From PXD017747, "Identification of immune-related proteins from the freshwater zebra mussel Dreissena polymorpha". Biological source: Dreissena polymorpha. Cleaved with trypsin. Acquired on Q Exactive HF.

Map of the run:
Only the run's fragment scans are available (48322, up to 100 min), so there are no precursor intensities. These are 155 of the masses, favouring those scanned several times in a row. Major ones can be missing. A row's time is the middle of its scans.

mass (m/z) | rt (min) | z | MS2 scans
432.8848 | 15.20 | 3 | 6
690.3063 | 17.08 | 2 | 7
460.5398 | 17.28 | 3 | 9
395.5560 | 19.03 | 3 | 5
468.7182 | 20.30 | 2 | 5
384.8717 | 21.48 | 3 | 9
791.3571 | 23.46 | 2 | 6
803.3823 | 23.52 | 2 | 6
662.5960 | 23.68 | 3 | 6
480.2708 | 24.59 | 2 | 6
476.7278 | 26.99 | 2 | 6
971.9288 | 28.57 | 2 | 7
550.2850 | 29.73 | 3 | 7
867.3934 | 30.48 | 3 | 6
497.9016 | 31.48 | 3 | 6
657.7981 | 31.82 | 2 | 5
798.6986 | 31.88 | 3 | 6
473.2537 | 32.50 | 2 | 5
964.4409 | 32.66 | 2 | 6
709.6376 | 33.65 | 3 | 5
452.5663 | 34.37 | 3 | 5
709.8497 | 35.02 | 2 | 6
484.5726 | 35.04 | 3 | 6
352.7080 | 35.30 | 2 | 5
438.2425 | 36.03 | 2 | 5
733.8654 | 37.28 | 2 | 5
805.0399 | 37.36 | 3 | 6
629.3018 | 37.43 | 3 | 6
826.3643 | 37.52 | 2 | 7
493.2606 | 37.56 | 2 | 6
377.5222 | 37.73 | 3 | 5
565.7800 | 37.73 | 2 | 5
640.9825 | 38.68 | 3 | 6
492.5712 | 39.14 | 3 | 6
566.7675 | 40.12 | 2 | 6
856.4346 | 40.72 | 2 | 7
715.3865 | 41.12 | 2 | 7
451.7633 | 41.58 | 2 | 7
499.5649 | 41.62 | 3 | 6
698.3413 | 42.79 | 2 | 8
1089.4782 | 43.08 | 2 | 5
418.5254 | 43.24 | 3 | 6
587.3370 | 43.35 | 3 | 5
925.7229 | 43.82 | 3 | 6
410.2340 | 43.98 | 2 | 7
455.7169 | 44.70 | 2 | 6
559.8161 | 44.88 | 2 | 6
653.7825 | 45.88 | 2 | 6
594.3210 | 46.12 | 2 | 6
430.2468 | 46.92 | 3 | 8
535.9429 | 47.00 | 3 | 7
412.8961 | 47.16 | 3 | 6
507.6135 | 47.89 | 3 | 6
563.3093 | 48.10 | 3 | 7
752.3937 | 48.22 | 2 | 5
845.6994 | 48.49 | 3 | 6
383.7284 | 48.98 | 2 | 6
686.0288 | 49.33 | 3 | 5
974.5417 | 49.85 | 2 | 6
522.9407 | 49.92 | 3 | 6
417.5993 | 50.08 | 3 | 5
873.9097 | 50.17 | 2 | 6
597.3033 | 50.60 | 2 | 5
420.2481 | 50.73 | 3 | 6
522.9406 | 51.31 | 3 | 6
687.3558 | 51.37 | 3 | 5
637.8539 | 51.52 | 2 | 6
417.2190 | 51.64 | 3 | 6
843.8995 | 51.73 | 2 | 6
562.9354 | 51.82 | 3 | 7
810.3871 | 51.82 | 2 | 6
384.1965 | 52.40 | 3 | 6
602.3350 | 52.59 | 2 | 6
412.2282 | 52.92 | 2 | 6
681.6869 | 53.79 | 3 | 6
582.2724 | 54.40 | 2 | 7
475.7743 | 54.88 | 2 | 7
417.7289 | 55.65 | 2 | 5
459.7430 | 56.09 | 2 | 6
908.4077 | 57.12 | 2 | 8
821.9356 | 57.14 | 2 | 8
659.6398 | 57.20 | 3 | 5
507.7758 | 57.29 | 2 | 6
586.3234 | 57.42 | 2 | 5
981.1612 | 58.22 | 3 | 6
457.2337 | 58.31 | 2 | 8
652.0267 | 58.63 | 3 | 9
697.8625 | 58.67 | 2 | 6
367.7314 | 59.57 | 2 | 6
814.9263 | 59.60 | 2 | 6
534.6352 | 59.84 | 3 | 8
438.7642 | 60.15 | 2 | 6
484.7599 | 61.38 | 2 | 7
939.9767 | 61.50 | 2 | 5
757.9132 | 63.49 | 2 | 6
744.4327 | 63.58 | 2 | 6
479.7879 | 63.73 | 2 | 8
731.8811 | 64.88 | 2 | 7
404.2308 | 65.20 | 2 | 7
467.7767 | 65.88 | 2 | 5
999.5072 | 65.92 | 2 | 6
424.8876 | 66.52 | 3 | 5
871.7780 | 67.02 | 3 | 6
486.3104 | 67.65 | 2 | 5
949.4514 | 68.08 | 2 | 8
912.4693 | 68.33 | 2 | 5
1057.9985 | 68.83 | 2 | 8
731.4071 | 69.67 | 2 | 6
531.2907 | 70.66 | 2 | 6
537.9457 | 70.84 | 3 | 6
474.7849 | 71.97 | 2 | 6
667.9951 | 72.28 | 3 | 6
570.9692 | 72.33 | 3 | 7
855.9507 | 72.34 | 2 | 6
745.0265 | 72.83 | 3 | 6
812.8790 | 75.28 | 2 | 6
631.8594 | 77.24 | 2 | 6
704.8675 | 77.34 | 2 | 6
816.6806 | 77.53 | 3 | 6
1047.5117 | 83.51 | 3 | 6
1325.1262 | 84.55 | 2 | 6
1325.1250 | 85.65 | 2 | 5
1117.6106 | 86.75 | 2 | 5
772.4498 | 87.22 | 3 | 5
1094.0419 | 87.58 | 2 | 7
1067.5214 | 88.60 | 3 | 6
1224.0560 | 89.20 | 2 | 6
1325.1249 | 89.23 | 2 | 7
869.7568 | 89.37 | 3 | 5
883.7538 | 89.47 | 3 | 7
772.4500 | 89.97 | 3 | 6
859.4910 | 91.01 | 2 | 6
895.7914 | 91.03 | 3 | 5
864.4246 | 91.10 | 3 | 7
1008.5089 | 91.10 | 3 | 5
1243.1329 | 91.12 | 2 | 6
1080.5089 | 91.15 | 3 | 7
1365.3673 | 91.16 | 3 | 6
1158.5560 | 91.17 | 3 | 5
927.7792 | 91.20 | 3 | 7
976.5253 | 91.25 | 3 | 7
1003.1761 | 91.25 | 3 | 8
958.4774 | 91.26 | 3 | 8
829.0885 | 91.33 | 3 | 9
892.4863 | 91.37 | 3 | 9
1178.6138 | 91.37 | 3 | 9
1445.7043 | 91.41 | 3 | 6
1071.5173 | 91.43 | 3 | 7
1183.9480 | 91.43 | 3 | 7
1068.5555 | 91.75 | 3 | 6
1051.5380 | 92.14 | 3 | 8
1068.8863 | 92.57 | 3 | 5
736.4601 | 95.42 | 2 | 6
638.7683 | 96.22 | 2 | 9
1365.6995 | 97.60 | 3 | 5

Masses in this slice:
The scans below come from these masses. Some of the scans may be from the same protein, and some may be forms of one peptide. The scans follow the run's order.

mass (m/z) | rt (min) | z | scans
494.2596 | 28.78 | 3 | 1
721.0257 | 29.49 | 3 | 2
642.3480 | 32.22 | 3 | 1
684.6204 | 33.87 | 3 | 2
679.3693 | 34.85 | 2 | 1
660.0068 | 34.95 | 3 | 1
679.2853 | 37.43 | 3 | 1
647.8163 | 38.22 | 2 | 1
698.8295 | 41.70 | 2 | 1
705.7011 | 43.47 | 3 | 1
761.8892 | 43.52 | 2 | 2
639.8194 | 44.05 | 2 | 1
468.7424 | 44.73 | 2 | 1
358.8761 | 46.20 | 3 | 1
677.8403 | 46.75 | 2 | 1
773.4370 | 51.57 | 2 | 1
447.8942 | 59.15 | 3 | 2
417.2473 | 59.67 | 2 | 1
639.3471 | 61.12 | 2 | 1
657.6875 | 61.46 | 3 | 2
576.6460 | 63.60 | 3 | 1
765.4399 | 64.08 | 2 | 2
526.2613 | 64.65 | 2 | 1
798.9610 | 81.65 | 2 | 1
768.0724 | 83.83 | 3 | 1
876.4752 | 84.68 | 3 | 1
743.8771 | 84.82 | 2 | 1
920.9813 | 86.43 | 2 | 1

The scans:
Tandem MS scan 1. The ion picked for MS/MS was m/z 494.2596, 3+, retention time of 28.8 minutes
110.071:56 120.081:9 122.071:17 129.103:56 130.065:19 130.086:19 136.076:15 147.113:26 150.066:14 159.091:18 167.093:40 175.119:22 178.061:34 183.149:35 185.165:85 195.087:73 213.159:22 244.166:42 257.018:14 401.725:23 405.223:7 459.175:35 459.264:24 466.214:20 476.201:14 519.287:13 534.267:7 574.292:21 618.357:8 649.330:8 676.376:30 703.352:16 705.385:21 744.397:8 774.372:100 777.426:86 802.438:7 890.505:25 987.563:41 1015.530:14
Interpreted peaks: 147.113 y1 +K | 244.166 y2 +P | 676.376 y5 +FRE | 777.426 y6 +T | 890.505 y7 +I | 987.563 y8 +P | 195.087 b2 +GH | 129.103 y1-H2O | 130.086 y1-NH3 | 476.201 b7-H2O | 167.093 a2 | 405.223 TFR internal | 534.267 TFRE internal | 110.071 immonium H | 120.081 immonium F
What it could be:
* GHGGGGAPITFREPK - firm, 99%
Protein: alpha-amylase (DPMN_072144, A0A9D4BWN8)
Likely interfering peptide: VSPSVASSVR [z=2] - 175.119 y1 | 519.287 y5 | 618.357 y6 | 705.385 y7 | 802.438 y8

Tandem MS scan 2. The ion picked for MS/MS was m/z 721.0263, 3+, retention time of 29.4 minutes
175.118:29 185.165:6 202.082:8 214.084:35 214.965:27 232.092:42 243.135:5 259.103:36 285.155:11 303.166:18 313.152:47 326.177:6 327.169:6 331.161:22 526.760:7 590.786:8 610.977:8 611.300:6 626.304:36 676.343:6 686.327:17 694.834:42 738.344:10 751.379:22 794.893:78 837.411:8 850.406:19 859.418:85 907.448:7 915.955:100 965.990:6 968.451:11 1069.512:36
Interpreted peaks: 175.118 y1 +R | 526.760 y11^2+ | 590.786 y12^2+ +Q | 626.304 y13^2+ +A | 694.834 y14^2+ +H | 751.379 y15^2+ +L | 794.893 y16^2+ +S | 859.418 y17^2+ +E | 915.955 y18^2+ +I | 232.092 b3 +SGS | 331.161 b4 +V | 676.343 y6-NH3 | 686.327 y14-NH3^2+ | 850.406 y17-H2O^2+ | 907.448 y18-NH3^2+ | 214.084 b3-H2O | 313.152 b4-H2O | 303.166 a4 | 202.082 GSG internal | 243.135 IE internal
What it could be:
* SGSVIESLHAQGSGTGSSSTRR - tentative, 40%

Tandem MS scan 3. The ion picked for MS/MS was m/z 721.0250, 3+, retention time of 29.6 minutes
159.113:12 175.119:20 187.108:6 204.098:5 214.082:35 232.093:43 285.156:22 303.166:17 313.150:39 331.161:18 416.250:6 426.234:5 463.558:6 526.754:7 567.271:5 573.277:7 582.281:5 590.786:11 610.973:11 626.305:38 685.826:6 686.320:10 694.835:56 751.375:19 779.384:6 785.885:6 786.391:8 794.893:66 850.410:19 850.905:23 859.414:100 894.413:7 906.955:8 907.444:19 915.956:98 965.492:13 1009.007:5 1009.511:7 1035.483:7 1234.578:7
Interpreted peaks: 175.119 y1 +R | 526.754 y11^2+ | 590.786 y12^2+ +Q | 626.305 y13^2+ +A | 694.835 y14^2+ +H | 751.375 y15^2+ +L | 794.893 y16^2+ +S | 859.414 y17^2+ +E | 915.956 y18^2+ +I | 965.492 y19^2+ +V | 1009.007 y20^2+ +S | 232.093 b3 +SGS | 331.161 b4 +V | 1035.483 y11-NH3 | 1234.578 y13-NH3 | 685.826 y14-H2O^2+ | 686.320 y14-NH3^2+ | 785.885 y16-H2O^2+ | 850.410 y17-H2O^2+ | 850.905 y17-NH3^2+ | 906.955 y18-H2O^2+ | 907.444 y18-NH3^2+ | 214.082 b3-H2O | 313.150 b4-H2O | 426.234 b5-H2O | 204.098 a3 | 303.166 a4 | 159.113 SV-CO internal | 187.108 SV internal | 786.391 y16-H2O^2+ M+1 | 1009.511 y20^2+ M+1
What it could be:
* SGSVIESLHAQGSGTGSSSTRR - fair, 75%

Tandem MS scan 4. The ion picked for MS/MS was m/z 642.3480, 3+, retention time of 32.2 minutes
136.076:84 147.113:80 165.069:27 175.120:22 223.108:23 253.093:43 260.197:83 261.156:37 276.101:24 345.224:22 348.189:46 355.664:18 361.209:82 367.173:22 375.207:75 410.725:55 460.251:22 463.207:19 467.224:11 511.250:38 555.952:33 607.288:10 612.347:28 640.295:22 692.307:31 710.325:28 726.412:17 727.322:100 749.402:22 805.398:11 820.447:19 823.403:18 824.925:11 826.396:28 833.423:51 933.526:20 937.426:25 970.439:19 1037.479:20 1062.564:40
Interpreted peaks: 147.113 y1 +K | 260.197 y2 +I | 726.412 y6 | 612.347 b5 | 749.402 b6 +H | 375.207 b6^2+ | 820.447 b7 +A | 410.725 b7^2+ | 933.526 b8 +L | 1062.564 b9 +E | 833.423 b14^2+ | 824.925 b14-NH3^2+ | 467.224 TLHD internal
What it could be:
* VLRNEHALEHTLHDIK - firm, 99%
Protein: C1q domain-containing protein (DPMN_135949, A0A9D4JG89)

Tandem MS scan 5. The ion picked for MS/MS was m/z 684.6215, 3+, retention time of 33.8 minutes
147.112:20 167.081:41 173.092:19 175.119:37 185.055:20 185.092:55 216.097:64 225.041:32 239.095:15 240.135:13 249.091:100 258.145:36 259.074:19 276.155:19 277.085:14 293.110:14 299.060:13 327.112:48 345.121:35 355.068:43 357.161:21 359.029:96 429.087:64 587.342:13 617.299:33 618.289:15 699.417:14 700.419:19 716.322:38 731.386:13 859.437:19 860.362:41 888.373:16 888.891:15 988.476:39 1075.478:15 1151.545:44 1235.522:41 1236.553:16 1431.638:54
Interpreted peaks: 147.112 y1 +K | 276.155 y2 +E | 860.362 y6 | 988.476 y7 +K | 1075.478 y8 +S | 1235.522 y9 +C(+57.02) | 1431.638 y11 +PV | 716.322 y11^2+ | 888.373 y14^2+ +PSC(+57.02) | 277.085 b2 +M(+15.99)E | 258.145 y2-H2O | 259.074 b2-H2O | 249.091 a2 | 327.112 PSC(+57.02)-H2O internal | 345.121 PSC(+57.02) internal
What it could be:
* M(+15.99)EPSC(+57.02)PVC(+57.02)SKYEYEEK - firm, 99%
Protein: C1q domain-containing protein (DPMN_135949, A0A9D4JG89)

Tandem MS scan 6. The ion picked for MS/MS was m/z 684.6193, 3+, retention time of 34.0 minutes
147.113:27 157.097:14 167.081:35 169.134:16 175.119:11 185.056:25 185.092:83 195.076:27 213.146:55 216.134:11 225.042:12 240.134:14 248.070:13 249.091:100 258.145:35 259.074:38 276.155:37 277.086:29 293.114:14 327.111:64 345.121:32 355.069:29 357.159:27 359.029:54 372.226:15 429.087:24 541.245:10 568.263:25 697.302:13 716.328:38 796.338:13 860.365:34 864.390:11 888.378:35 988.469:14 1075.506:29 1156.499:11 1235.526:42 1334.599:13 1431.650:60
The same precursor as scan 5 and at about the same time. Shared peaks include that scan's y1, y2, y6, y7, y9, y11, y11^2+ and y14^2+.
Interpreted peaks: 147.113 y1 +K | 276.155 y2 +E | 568.263 y4 +YE | 697.302 y5 +E | 860.365 y6 +Y | 988.469 y7 +K | 1075.506 y8 +S | 1235.526 y9 +C(+57.02) | 1334.599 y10 +V | 1431.650 y11 +P | 716.328 y11^2+ | 796.338 y12^2+ +C(+57.02) | 888.378 y14^2+ +PS | 277.086 b2 +M(+15.99)E | 258.145 y2-H2O | 259.074 b2-H2O | 249.091 a2 | 157.097 PS-CO internal | 167.081 PS-H2O internal | 185.092 PS internal | 216.134 SK internal | 248.070 SC(+57.02) internal | 293.114 YE internal | 327.111 PSC(+57.02)-H2O internal | 345.121 PSC(+57.02) internal | 357.159 C(+57.02)PV internal | 541.245 PSC(+57.02)PV internal
What it could be:
* M(+15.99)EPSC(+57.02)PVC(+57.02)SKYEYEEK - firm, 99%
Protein: C1q domain-containing protein (DPMN_135949, A0A9D4JG89)

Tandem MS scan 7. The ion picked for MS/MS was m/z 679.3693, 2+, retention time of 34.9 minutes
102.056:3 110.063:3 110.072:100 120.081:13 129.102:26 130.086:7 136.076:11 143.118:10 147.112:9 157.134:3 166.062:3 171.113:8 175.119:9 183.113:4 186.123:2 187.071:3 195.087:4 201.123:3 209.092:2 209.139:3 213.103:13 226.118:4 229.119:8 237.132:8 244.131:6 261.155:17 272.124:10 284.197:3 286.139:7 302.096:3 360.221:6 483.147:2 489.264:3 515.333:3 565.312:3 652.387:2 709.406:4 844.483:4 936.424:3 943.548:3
Interpreted peaks: 147.112 y1 +K | 261.155 y2 +N | 360.221 y3 +V | 489.264 y4 +E | 844.483 y7 +NKL | 943.548 y8 +V | 565.312 y10^2+ +GE | 229.119 b2 +LD | 286.139 b3 +G | 129.102 y1-H2O | 130.086 y1-NH3 | 244.131 y2-NH3 | 201.123 a2 | 302.096 DGE internal | 102.056 immonium E
What it could be:
* LDGEVNKLEVNK - firm, 99%
Protein: Uncharacterized protein (DPMN_160258, A0A9D4ISD3)

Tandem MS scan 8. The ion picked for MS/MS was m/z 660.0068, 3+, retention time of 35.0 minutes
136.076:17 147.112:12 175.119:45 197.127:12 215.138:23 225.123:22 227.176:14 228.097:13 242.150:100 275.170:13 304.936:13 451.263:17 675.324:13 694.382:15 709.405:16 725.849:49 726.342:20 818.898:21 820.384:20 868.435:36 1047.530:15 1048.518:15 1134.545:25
Interpreted peaks: 175.119 y1 +R | 451.263 y3 +IY | 694.382 y5 +KD | 1047.530 y8 +HSE | 1134.545 y9 +S | 675.324 y11^2+ +SQ | 725.849 y12^2+ +T | 818.898 y14^2+ +SV | 868.435 y15^2+ +V | 242.150 b2 +LQ | 225.123 b2-NH3 | 136.076 immonium Y
What it could be:
* LQVSVTSQSHSEKDIYR selected as M+1 - firm, 99%
Protein: Beta-glucuronidase (DPMN_007002, A0A9D4MWH5)

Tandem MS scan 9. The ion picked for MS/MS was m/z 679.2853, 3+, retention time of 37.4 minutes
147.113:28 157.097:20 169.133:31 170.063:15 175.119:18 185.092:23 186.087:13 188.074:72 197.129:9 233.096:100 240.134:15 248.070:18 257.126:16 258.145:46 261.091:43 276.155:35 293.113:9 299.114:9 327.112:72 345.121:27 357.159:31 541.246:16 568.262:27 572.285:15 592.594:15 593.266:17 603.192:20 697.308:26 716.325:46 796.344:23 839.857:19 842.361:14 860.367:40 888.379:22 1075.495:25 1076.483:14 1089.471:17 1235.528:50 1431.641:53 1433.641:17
Compared with scan 6, this peptide measures about 16.00 Da lighter. Shared peaks include scan 6's y5, y6, y8, y9, y11, y11^2+, y12^2+ and y14^2+. Shifted by that mass: scan 6's b2 to 261.091.
Interpreted peaks: 147.113 y1 +K | 276.155 y2 +E | 568.262 y4 +YE | 697.308 y5 +E | 860.367 y6 +Y | 1075.495 y8 +SK | 1235.528 y9 +C(+57.02) | 1431.641 y11 +PV | 716.325 y11^2+ | 796.344 y12^2+ +C(+57.02) | 839.857 y13^2+ +S | 888.379 y14^2+ +P | 592.594 y14^3+ | 261.091 b2 +ME | 258.145 y2-H2O | 842.361 y6-H2O | 233.096 a2 | 157.097 PS-CO internal | 169.133 PV-CO internal | 185.092 PS internal | 197.129 PV internal | 248.070 SC(+57.02) internal | 293.113 YE internal | 327.112 PSC(+57.02)-H2O internal | 345.121 PSC(+57.02) internal | 357.159 C(+57.02)PV internal | 541.246 PSC(+57.02)PV internal | 572.285 PVC(+57.02)SK internal
What it could be:
* MEPSC(+57.02)PVC(+57.02)SKYEYEEK - firm, 99%
Protein: C1q domain-containing protein (DPMN_135949, A0A9D4JG89)

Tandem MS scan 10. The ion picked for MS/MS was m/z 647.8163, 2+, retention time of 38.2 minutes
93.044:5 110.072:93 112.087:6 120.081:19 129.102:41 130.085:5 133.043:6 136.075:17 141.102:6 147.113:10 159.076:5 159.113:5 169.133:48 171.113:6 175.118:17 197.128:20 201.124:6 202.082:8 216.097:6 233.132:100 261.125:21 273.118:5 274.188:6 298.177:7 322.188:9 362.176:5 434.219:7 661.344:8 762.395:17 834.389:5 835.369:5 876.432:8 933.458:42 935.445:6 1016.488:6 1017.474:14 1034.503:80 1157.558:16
Interpreted peaks: 274.188 y2 +RV | 434.219 y3 +C(+57.02) | 661.344 y5 +NI | 762.395 y6 +T | 876.432 y7 +N | 933.458 y8 +G | 1034.503 y9 +T | 261.125 b2 +M(+15.99)I | 362.176 b3 +T | 1016.488 y9-H2O | 1017.474 y9-NH3 | 197.128 b2-CH4SO | 298.177 b3-CH4SO | 233.132 a2 | 159.076 TG internal | 216.097 NT internal | 273.118 TGN internal | 112.087 immonium R-NH3 | 133.043 immonium C(cam)
What it could be:
* M(+15.99)ITGNTNIC(+57.02)RV - firm, 99%
Protein: Beta-glucuronidase (DPMN_007002, A0A9D4MWH5)

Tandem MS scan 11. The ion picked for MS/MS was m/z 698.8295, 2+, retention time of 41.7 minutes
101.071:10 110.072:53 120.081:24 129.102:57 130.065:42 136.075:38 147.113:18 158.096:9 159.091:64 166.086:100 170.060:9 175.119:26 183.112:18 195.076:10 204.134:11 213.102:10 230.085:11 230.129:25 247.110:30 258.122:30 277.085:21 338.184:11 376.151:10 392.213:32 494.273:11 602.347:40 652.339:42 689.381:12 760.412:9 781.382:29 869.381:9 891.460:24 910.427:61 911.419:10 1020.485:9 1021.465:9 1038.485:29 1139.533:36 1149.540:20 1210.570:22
Interpreted peaks: 175.119 y1 +R | 338.184 y2 +Y | 494.273 y4 +GV | 652.339 y6 +SA | 781.382 y7 +E | 910.427 y8 +E | 1038.485 y9 +Q | 1139.533 y10 +T | 1210.570 y11 +A | 258.122 b2 +WA | 1021.465 y9-NH3 | 230.129 a2 | 101.071 immonium Q | 136.075 immonium Y | 159.091 immonium W
What it could be:
* WATQEESAGVYR - firm, 99%
Protein: Chitin-binding type-2 domain-containing protein (DPMN_002023, A0A9D4MM16)

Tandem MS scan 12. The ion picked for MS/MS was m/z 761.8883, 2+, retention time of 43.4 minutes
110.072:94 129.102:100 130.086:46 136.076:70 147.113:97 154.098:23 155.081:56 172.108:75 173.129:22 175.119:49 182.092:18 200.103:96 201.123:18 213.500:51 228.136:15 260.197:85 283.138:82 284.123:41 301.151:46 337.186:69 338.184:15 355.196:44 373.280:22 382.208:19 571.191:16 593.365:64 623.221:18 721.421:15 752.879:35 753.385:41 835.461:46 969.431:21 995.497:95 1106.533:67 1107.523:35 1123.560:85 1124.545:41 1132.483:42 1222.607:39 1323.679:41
Interpreted peaks: 147.113 y1 +K | 260.197 y2 +L | 373.280 y3 +L | 593.365 y5 +GY | 721.421 y6 +Q | 835.461 y7 +N | 995.497 y8 +C(+57.02) | 1123.560 y9 +Q | 1323.679 y11 +TV | 200.103 b2 +QA | 301.151 b3 +T | 129.102 y1-H2O | 130.086 y1-NH3 | 1106.533 y9-NH3 | 182.092 b2-H2O | 283.138 b3-H2O | 284.123 b3-NH3 | 382.208 b4-H2O | 969.431 b9-H2O | 1132.483 b10-H2O | 172.108 a2 | 752.879 p-H2O^2+ | 173.129 TV-CO internal | 201.123 TV internal | 228.136 VQ internal | 136.076 immonium Y | 753.385 p-H2O^2+ M+1
What it could be:
* QATVQC(+57.02)NQGYLLK - fair, 75%

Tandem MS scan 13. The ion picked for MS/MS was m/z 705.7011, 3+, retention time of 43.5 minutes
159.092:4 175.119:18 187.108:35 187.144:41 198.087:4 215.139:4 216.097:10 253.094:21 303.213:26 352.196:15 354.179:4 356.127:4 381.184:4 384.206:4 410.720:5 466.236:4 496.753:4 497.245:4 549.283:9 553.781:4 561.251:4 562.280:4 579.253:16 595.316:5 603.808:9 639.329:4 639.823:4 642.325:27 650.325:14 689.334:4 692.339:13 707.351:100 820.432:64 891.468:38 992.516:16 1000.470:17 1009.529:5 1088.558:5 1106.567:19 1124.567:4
Interpreted peaks: 303.213 y2 +RK | 549.283 y4 +MD | 650.325 y5 +T | 707.351 y6 +G | 354.179 y6^2+ | 820.432 y7 +I | 410.720 y7^2+ | 891.468 y8 +A | 992.516 y9 +T | 1106.567 y10 +N | 553.781 y10^2+ | 215.139 b2 +TI | 352.196 b3 +H | 1009.529 b9 | 689.334 y6-H2O | 1088.558 y10-H2O | 496.753 b9-NH3^2+ | 603.808 b11-H2O^2+ | 639.329 b12-H2O^2+ | 639.823 b12-NH3^2+ | 187.144 a2 | 187.108 SV internal | 198.087 NT-H2O internal | 216.097 NT internal | 253.094 HD internal
What it could be:
* TIHDK(+58.01)IGSVNTAIGTMDRK - tentative, 40%
Protein: C1q domain-containing protein (DPMN_135949, A0A9D4JG89), if the peptide is right

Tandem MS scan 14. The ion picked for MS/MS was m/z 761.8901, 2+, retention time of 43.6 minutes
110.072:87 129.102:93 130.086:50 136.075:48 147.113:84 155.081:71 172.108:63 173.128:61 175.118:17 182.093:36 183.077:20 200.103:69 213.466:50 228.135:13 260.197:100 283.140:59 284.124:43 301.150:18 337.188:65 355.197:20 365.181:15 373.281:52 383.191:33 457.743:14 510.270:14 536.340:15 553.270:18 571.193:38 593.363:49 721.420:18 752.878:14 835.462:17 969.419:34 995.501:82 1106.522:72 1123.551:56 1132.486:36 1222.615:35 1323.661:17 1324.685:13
Interpreted peaks: 147.113 y1 +K | 260.197 y2 +L | 373.281 y3 +L | 536.340 y4 +Y | 593.363 y5 +G | 721.420 y6 +Q | 835.462 y7 +N | 995.501 y8 +C(+57.02) | 1123.551 y9 +Q | 1222.615 y10 +V | 1323.661 y11 +T | 200.103 b2 +QA | 301.150 b3 +T | 129.102 y1-H2O | 130.086 y1-NH3 | 1106.522 y9-NH3 | 182.093 b2-H2O | 183.077 b2-NH3 | 283.140 b3-H2O | 284.124 b3-NH3 | 383.191 b4-NH3 | 510.270 b5-H2O | 969.419 b9-H2O | 1132.486 b10-H2O | 172.108 a2 | 752.878 p-H2O^2+ | 228.135 VQ internal | 136.075 immonium Y
What it could be:
* QATVQC(+57.02)NQGYLLK - fair, 75%

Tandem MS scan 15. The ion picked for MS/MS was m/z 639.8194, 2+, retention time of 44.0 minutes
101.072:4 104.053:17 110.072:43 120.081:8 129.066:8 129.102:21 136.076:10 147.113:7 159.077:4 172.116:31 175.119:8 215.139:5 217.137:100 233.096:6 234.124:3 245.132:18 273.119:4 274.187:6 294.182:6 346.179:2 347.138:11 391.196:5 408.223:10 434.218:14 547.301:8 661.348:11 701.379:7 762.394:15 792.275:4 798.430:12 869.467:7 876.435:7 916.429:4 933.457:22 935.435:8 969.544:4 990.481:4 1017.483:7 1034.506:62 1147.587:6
Relative to scan 10, the neutral mass is about 15.99 Da lighter. Recurring here: that scan's y2, y3, y5, y6, y7, y8 and y9. Moved by the same mass: that scan's b2 to 245.132, b3 to 346.179.
Interpreted peaks: 274.187 y2 +RV | 434.218 y3 +C(+57.02) | 547.301 y4 +I | 661.348 y5 +N | 762.394 y6 +T | 876.435 y7 +N | 933.457 y8 +G | 1034.506 y9 +T | 1147.587 y10 +I | 245.132 b2 +MI | 346.179 b3 +T | 916.429 y8-NH3 | 1017.483 y9-NH3 | 217.137 a2 | 159.077 TG internal | 215.139 IT internal | 273.119 TGN internal | 104.053 immonium M
What it could be:
* MITGNTNIC(+57.02)RV - firm, 99%
Protein: Beta-glucuronidase (DPMN_007002, A0A9D4MWH5)

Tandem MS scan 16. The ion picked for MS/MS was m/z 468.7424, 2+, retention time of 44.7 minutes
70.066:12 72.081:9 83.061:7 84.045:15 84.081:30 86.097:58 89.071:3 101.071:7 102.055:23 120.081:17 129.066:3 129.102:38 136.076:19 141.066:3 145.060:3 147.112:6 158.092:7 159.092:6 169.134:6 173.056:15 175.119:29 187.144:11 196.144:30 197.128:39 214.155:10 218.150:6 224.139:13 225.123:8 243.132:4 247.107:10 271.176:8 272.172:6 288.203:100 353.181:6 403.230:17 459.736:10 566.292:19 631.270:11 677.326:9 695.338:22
Interpreted peaks: 175.119 y1 +R | 288.203 y2 +L | 403.230 y3 +D | 566.292 y4 +Y | 695.338 y5 +E | 158.092 y1-NH3 | 271.176 y2-NH3 | 677.326 y5-H2O | 224.139 b2-H2O | 225.123 b2-NH3 | 353.181 b3-H2O | 631.270 b5-H2O | 101.071 a1 | 214.155 a2 | 459.736 p-H2O^2+ | 243.132 LE internal | 84.045 immonium E-H2O | 86.097 immonium L/I | 102.055 immonium E | 136.076 immonium Y
What it could be:
* QLEYDLR - firm, 99%
Protein: Beta-glucuronidase (DPMN_007002, A0A9D4MWH5)

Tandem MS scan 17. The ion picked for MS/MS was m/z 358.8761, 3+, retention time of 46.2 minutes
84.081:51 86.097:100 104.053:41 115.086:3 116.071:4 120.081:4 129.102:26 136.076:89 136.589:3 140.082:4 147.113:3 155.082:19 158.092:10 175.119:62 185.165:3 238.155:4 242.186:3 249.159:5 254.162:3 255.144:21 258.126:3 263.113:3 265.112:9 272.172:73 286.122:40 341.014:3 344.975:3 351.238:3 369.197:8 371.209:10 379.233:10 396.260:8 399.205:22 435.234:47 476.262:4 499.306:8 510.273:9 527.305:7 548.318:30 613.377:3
Interpreted peaks: 175.119 y1 +R | 272.172 y2 +P | 136.589 y2^2+ | 435.234 y3 +Y | 548.318 y4 +L | 242.186 b2 +KL | 396.260 b4 +PG | 527.305 b5 +M | 158.092 y1-NH3 | 254.162 y2-H2O | 255.144 y2-NH3 | 379.233 b4-NH3 | 510.273 b5-NH3 | 499.306 a5 | 155.082 PG internal | 286.122 PGM internal | 399.205 LPGM internal | 84.081 immonium K-NH3 | 86.097 immonium L/I | 104.053 immonium M | 136.076 immonium Y
What it could be:
* KLPGMLYPR - firm, 99%
Protein: Beta-glucuronidase (DPMN_007002, A0A9D4MWH5)

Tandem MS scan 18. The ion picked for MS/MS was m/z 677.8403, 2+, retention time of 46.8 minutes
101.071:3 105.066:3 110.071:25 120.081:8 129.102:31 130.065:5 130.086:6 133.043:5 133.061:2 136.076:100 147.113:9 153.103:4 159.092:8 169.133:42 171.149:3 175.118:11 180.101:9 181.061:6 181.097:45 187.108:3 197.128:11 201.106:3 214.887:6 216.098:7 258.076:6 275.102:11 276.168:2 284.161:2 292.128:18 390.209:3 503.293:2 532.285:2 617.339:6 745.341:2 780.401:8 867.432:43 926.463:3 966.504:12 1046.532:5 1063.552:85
Interpreted peaks: 175.118 y1 +R | 276.168 y2 +T | 390.209 y3 +N | 503.293 y4 +L | 617.339 y5 +N | 780.401 y6 +Y | 867.432 y7 +S | 966.504 y8 +V | 1063.552 y9 +P | 532.285 y9^2+ | 292.128 b2 +YQ | 1046.532 y9-NH3 | 275.102 b2-NH3 | 169.133 PV-CO internal | 187.108 VS internal | 197.128 PV internal | 216.098 NT internal | 284.161 PVS internal | 101.071 immonium Q | 136.076 immonium Y
What it could be:
* YQPVSYNLNTR - firm, 99%
Protein: alpha-amylase (DPMN_072144, A0A9D4BWN8)

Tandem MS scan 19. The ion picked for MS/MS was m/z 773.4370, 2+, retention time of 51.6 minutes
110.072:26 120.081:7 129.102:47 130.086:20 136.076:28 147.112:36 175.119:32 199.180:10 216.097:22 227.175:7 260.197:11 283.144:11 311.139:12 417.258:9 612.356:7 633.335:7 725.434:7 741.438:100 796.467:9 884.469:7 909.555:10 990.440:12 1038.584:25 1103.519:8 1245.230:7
Interpreted peaks: 147.112 y1 +K | 260.197 y2 +L | 612.356 b5 | 725.434 b6 +L | 796.467 b7 +A | 909.555 b8 +I | 1038.584 b9 +E | 129.102 y1-H2O | 130.086 y1-NH3 | 741.438 p-CH4SO^2+
What it could be:
* VLRNELAIETM(+15.99)LK - firm, 99%
Protein: C1q domain-containing protein (DPMN_143351, A0A9D4GDI4)

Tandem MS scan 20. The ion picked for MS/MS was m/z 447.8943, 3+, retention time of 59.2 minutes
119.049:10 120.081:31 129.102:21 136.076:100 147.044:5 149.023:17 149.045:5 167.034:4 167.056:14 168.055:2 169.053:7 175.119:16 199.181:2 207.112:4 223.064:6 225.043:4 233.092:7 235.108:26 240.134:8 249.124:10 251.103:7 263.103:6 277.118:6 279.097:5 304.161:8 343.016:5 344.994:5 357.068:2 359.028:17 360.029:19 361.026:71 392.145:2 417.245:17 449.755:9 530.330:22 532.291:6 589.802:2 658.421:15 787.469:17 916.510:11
Interpreted peaks: 175.119 y1 +R | 304.161 y2 +E | 417.245 y3 +L | 530.330 y4 +L | 658.421 y5 +K | 787.469 y6 +E | 916.510 y7 +E | 532.291 y8^2+ +F | 589.802 y9^2+ +D | 279.097 b2 +YD | 449.755 y7-H2O^2+ | 251.103 a2 | 235.108 DF-CO internal | 249.124 FE-CO internal | 263.103 DF internal | 277.118 FE internal | 392.145 DFE internal | 120.081 immonium F | 136.076 immonium Y
What it could be:
* YDFEEKLLER - firm, 99%
Protein: C1q domain-containing protein (DPMN_143351, A0A9D4GDI4)

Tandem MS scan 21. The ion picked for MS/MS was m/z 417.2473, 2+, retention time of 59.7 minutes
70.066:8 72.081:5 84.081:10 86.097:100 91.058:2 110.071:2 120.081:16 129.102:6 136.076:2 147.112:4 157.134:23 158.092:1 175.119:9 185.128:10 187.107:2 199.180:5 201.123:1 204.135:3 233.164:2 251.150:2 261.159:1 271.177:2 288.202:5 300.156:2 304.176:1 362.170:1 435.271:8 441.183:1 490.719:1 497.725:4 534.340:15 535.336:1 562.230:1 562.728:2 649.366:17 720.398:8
Interpreted peaks: 175.119 y1 +R | 288.202 y2 +L | 435.271 y3 +F | 534.340 y4 +V | 649.366 y5 +D | 720.398 y6 +A | 185.128 b2 +LA | 300.156 b3 +D | 158.092 y1-NH3 | 271.177 y2-NH3 | 157.134 a2 | 233.164 FL-CO internal | 261.159 FL internal | 362.170 DVF internal | 72.081 immonium V | 86.097 immonium L/I | 120.081 immonium F
What it could be:
* LADVFLR - firm, 99%
Protein: alpha-amylase (DPMN_072144, A0A9D4BWN8)

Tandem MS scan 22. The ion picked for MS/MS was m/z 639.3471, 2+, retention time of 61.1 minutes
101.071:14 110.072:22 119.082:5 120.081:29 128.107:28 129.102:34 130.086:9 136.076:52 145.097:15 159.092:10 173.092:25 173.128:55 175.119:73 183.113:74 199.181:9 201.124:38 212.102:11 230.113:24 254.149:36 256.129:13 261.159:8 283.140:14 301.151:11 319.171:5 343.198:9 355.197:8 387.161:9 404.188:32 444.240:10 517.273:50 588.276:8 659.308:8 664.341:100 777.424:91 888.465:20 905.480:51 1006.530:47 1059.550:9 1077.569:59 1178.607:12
Interpreted peaks: 175.119 y1 +R | 404.188 y3 +ND | 517.273 y4 +I | 664.341 y5 +F | 777.424 y6 +L | 905.480 y7 +Q | 1006.530 y8 +T | 1077.569 y9 +A | 1178.607 y10 +T | 201.124 b2 +VT | 387.161 y3-NH3 | 888.465 y7-NH3 | 444.240 y7-H2O^2+ | 1059.550 y9-H2O | 183.113 b2-H2O | 254.149 b3-H2O | 355.197 b4-H2O | 173.128 a2 | 145.097 TA-CO internal | 173.092 TA internal | 212.102 TQ-H2O internal | 230.113 TQ internal | 261.159 LF internal | 283.140 ATQ-H2O internal | 301.151 ATQ internal | 343.198 TQL internal | 101.071 immonium Q | 120.081 immonium F
What it could be:
* VTATQLFINDR - firm, 99%
Protein: Beta-glucuronidase (DPMN_007002, A0A9D4MWH5)

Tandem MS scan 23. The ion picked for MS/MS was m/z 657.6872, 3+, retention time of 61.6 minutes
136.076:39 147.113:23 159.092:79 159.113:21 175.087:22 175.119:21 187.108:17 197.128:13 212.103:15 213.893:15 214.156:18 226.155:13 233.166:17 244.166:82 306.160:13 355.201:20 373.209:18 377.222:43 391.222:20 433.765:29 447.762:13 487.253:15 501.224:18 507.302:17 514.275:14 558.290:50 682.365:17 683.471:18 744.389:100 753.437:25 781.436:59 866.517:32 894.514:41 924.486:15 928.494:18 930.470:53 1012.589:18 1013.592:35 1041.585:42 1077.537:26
Interpreted peaks: 147.113 y1 +K | 244.166 y2 +P | 373.209 y3 +E | 187.108 y3^2+ | 487.253 y4 +N | 558.290 y5 +A | 744.389 y7 +SV | 930.470 y8 +W | 1077.537 y9 +F | 514.275 b4 | 682.365 b6 +PA | 781.436 b7 +V | 391.222 b7^2+ | 894.514 b8 +I | 447.762 b8^2+ | 1041.585 b9 +F | 226.155 y2-H2O | 355.201 y3-H2O | 753.437 a7 | 866.517 a8 | 1013.592 a9 | 159.092 immonium W
What it could be:
* DKNRPAVIFWSVANEPK - firm, 99%
Protein: Beta-glucuronidase (DPMN_007002, A0A9D4MWH5)

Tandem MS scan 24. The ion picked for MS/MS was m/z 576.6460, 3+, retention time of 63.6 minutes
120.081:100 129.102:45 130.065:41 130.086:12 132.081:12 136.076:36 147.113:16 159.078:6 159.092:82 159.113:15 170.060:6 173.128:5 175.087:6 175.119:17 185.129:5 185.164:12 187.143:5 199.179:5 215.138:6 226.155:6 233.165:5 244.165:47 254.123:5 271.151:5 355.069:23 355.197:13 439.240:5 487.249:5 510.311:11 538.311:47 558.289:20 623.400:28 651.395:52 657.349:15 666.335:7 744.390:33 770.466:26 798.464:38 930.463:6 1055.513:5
Relative to scan 23, this peptide measures about 243.12 Da lighter. Shared peaks include that scan's y1, y2, y4, y5, y7 and y8. Shifted by that mass: scan 23's b4 to 271.151 (b2 here), b6 to 439.240 (b4 here), b7 to 538.311 (b5 here), b8 to 651.395 (b6 here), b9 to 798.464 (b7 here).
Interpreted peaks: 147.113 y1 +K | 244.165 y2 +P | 487.249 y4 +NE | 558.289 y5 +A | 657.349 y6 +V | 744.390 y7 +S | 930.463 y8 +W | 271.151 b2 +NR | 439.240 b4 +PA | 538.311 b5 +V | 651.395 b6 +I | 798.464 b7 +F | 129.102 y1-H2O | 130.086 y1-NH3 | 226.155 y2-H2O | 355.197 y3-H2O | 254.123 b2-NH3 | 510.311 a5 | 623.400 a6 | 770.466 a7 | 120.081 immonium F | 159.092 immonium W
What it could be:
* NRPAVIFWSVANEPK - firm, 99%
Protein: Beta-glucuronidase (DPMN_007002, A0A9D4MWH5)

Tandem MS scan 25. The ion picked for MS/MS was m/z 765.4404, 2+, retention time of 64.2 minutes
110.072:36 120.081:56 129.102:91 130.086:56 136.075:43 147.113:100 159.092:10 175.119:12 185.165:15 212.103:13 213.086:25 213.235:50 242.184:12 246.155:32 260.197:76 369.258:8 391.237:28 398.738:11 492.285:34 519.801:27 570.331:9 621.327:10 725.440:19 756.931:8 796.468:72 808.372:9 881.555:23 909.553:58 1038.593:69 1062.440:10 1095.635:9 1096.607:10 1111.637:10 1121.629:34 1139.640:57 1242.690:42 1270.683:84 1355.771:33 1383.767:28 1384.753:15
Relative to scan 19, this peptide measures about 15.99 Da lighter. Shared peaks include scan 19's b7, b8, b9, y1 and y2.
Interpreted peaks: 147.113 y1 +K | 260.197 y2 +L | 391.237 y3 +M | 492.285 y4 +T | 621.327 y5 +E | 369.258 b3 +VLR | 796.468 b7 | 398.738 b7^2+ | 909.553 b8 +I | 1038.593 b9 +E | 519.801 b9^2+ | 1139.640 b10 +T | 570.331 b10^2+ | 1270.683 b11 +M | 1383.767 b12 +L | 129.102 y1-H2O | 130.086 y1-NH3 | 242.184 y2-H2O | 1121.629 b10-H2O | 185.165 a2 | 881.555 a8 | 1242.690 a11 | 1355.771 a12 | 756.931 p-NH3^2+
What it could be:
* VLRNELAIETMLK - firm, 99%
Protein: C1q domain-containing protein (DPMN_143351, A0A9D4GDI4)

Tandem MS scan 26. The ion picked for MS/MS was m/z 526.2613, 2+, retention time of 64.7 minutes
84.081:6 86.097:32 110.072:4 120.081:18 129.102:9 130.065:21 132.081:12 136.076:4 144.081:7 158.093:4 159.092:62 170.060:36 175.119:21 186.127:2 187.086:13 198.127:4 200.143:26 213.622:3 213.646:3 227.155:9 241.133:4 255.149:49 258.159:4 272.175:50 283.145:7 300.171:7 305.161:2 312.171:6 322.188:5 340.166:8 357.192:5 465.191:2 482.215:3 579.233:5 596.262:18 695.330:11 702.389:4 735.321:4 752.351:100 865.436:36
Interpreted peaks: 175.119 y1 +R | 322.188 y2 +F | 482.215 y3 +C(+57.02) | 596.262 y4 +N | 695.330 y5 +V | 752.351 y6 +G | 865.436 y7 +L | 300.171 b2 +WL | 357.192 b3 +G | 158.093 y1-NH3 | 305.161 y2-NH3 | 465.191 y3-NH3 | 579.233 y4-NH3 | 735.321 y6-NH3 | 272.175 a2 | 86.097 immonium L/I | 120.081 immonium F | 159.092 immonium W
What it could be:
* WLGVNC(+57.02)FR - firm, 99%
Protein: Beta-glucuronidase (DPMN_007002, A0A9D4MWH5)

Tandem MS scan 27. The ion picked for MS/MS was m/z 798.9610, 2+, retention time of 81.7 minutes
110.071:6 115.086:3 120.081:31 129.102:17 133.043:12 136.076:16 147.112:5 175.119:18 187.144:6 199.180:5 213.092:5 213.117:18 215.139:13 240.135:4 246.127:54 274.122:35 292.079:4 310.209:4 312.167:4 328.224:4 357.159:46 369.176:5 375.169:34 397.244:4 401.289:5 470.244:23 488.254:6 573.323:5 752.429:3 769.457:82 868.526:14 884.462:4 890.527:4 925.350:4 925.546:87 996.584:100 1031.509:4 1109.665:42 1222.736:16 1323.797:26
Interpreted peaks: 175.119 y1 +R | 401.289 y3 +II | 769.457 y7 | 868.526 y8 +V | 925.546 y9 +G | 996.584 y10 +A | 1109.665 y11 +L | 1323.797 y13 +TL | 274.122 b2 +C(+57.02)I | 375.169 b3 +T | 488.254 b4 +L | 752.429 y7-NH3 | 357.159 b3-H2O | 470.244 b4-H2O | 133.043 a1 | 246.127 a2 | 187.144 IT-CO internal | 215.139 IT internal | 240.135 PAA internal | 328.224 ITL internal | 369.176 PAAE internal
What it could be:
* C(+57.02)ITLLAGVPAAEIIR - firm, 99%
Protein: Chitin-binding type-2 domain-containing protein (DPMN_002023, A0A9D4MM16)

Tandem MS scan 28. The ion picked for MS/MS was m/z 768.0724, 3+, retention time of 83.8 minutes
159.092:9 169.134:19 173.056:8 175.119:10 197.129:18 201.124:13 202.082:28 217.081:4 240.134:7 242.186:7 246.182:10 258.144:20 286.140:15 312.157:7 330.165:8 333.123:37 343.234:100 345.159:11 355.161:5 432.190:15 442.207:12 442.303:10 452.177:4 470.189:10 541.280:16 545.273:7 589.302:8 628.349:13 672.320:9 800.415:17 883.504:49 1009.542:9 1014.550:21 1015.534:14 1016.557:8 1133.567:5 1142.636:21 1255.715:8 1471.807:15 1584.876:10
Interpreted peaks: -
What it could be: unassigned
Some peaks fit a peptide that may have been co-isolated: DGISNMVISEIKMPTGWVPVK [z=3] - 173.056 b2 | 246.182 y2 | 286.140 b3 | 343.234 y3 | 442.303 y4 | 883.504 y8 | 1014.550 y9 | 1142.636 y10 | 1255.715 y11 | 1471.807 y13 | 1584.876 y14

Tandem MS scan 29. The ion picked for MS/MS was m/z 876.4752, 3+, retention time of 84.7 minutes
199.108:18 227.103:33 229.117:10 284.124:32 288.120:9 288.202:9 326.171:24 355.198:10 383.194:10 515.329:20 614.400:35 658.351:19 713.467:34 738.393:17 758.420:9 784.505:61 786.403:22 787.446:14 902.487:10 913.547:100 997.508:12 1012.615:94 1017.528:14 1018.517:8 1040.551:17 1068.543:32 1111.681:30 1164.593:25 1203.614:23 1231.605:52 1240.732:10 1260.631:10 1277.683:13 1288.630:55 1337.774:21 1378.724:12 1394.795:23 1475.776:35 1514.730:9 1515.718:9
Interpreted peaks: -
What it could be: not identified

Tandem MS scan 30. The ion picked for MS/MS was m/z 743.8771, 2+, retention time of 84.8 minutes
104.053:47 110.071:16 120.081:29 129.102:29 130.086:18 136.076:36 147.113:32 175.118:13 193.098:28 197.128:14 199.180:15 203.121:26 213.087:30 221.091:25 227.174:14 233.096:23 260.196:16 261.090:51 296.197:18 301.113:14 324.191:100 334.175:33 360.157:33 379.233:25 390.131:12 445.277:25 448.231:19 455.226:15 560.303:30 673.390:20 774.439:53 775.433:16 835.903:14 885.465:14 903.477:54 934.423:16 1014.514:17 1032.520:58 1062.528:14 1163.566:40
Interpreted peaks: 147.113 y1 +K | 260.196 y2 +I | 445.277 y4 +NA | 560.303 y5 +D | 673.390 y6 +L | 774.439 y7 +T | 903.477 y8 +E | 1032.520 y9 +E | 1163.566 y10 +M | 324.191 b3 +(-17.03)-QIV | 129.102 y1-H2O | 130.086 y1-NH3 | 885.465 y8-H2O | 1014.514 y9-H2O | 197.128 a2 | 296.197 a3 | 233.096 ME-CO internal | 261.090 ME internal | 301.113 DNA internal | 360.157 VME internal | 390.131 MEE internal | 104.053 immonium M
What it could be:
* (-17.03)-QIVMEETLDNAIK - firm, 99%
Protein: C1q domain-containing protein (DPMN_135949, A0A9D4JG89)

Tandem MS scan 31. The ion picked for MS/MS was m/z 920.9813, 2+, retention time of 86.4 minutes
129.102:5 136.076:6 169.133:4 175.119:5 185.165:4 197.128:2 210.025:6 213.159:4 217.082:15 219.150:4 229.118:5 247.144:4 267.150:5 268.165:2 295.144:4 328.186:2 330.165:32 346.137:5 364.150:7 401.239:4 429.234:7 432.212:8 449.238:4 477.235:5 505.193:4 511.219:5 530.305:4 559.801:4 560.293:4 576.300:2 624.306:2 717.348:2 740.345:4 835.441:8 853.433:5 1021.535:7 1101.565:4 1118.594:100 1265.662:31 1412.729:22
Interpreted peaks: 175.119 y1 +R | 530.305 y5 | 835.441 y8 +GFT | 1021.535 y10 +VS | 1118.594 y11 +P | 559.801 y11^2+ | 1265.662 y12 +F | 1412.729 y13 +F | 217.082 b2 +TD | 330.165 b3 +L | 429.234 b4 +V | 576.300 b5 +F | 1101.565 y11-NH3 | 401.239 a4 | 169.133 PV-CO internal | 185.165 LV-CO internal | 197.128 PV internal | 213.159 LV internal | 219.150 VF-CO internal | 229.118 DL internal | 247.144 VF internal | 267.150 FF-CO internal | 295.144 FF internal | 328.186 DLV internal
What it could be:
* TDLVFFPVSGFTGANLR - firm, 99%
Protein: Tr-type G domain-containing protein (DPMN_181602, A0A9D4DE13)

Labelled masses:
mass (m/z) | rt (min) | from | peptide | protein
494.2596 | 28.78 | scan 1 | GHGGGGAPITFREPK | alpha-amylase (A0A9D4BWN8)
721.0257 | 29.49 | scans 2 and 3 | SGSVIESLHAQGSGTGSSSTRR (uncertain) | -
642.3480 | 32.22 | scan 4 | VLRNEHALEHTLHDIK | C1q domain-containing protein (A0A9D4JG89)
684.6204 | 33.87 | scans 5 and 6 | M(+15.99)EPSC(+57.02)PVC(+57.02)SKYEYEEK | C1q domain-containing protein (A0A9D4JG89)
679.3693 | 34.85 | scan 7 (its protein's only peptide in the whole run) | LDGEVNKLEVNK | Uncharacterized protein (A0A9D4ISD3) (rests on one peptide)
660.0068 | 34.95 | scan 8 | LQVSVTSQSHSEKDIYR selected as M+1 | Beta-glucuronidase (A0A9D4MWH5)
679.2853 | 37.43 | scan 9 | MEPSC(+57.02)PVC(+57.02)SKYEYEEK | C1q domain-containing protein (A0A9D4JG89)
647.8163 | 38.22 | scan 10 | M(+15.99)ITGNTNIC(+57.02)RV | Beta-glucuronidase (A0A9D4MWH5)
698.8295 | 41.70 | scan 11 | WATQEESAGVYR | Chitin-binding type-2 domain-containing protein (A0A9D4MM16)
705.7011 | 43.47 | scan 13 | TIHDK(+58.01)IGSVNTAIGTMDRK (only a guess) | C1q domain-containing protein (A0A9D4JG89), if the peptide is right
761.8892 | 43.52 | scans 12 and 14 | QATVQC(+57.02)NQGYLLK (uncertain) | -
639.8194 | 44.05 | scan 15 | MITGNTNIC(+57.02)RV | Beta-glucuronidase (A0A9D4MWH5)
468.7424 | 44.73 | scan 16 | QLEYDLR | Beta-glucuronidase (A0A9D4MWH5)
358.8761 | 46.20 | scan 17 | KLPGMLYPR | Beta-glucuronidase (A0A9D4MWH5)
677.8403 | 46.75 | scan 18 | YQPVSYNLNTR | alpha-amylase (A0A9D4BWN8)
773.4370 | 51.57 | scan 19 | VLRNELAIETM(+15.99)LK | C1q domain-containing protein (A0A9D4GDI4)
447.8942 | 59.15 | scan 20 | YDFEEKLLER | C1q domain-containing protein (A0A9D4GDI4)
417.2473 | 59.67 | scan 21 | LADVFLR | alpha-amylase (A0A9D4BWN8)
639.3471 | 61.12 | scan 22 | VTATQLFINDR | Beta-glucuronidase (A0A9D4MWH5)
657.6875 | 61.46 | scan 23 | DKNRPAVIFWSVANEPK | Beta-glucuronidase (A0A9D4MWH5)
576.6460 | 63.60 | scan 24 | NRPAVIFWSVANEPK | Beta-glucuronidase (A0A9D4MWH5)
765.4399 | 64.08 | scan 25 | VLRNELAIETMLK | C1q domain-containing protein (A0A9D4GDI4)
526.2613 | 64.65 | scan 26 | WLGVNC(+57.02)FR | Beta-glucuronidase (A0A9D4MWH5)
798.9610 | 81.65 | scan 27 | C(+57.02)ITLLAGVPAAEIIR | Chitin-binding type-2 domain-containing protein (A0A9D4MM16)
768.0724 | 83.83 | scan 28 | no label | -
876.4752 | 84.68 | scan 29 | no label | -
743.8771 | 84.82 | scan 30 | (-17.03)-QIVMEETLDNAIK | C1q domain-containing protein (A0A9D4JG89)
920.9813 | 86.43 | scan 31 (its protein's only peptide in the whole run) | TDLVFFPVSGFTGANLR | Tr-type G domain-containing protein (A0A9D4DE13) (rests on one peptide)

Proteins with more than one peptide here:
- Scans 1, 18 and 21: 3 peptides of alpha-amylase (DPMN_072144, A0A9D4BWN8). These scans cover residues 82-92, 280-286 and 321-335 of its 521 residues.
- Scans 4, 5, 6, 9 and 30: 3 peptides of C1q domain-containing protein (DPMN_135949, A0A9D4JG89). These scans cover residues 21-36, 41-56 and 87-99 of its 268 residues. Scan 13 may belong here too.
- Scans 8, 10, 15, 16, 17, 22, 23, 24 and 26: 8 peptides of Beta-glucuronidase (DPMN_007002, A0A9D4MWH5). These scans cover residues 28-36, 305-321, 331-341, 375-382, 437-453, 520-526 and 629-639 of its 639 residues.
- Scans 11 and 27: 2 peptides of Chitin-binding type-2 domain-containing protein (DPMN_002023, A0A9D4MM16). These scans cover residues 202-213 and 373-387 of its 594 residues.
- Scans 19, 20 and 25: 2 peptides of C1q domain-containing protein (DPMN_143351, A0A9D4GDI4). These scans cover residues 20-42 of its 254 residues.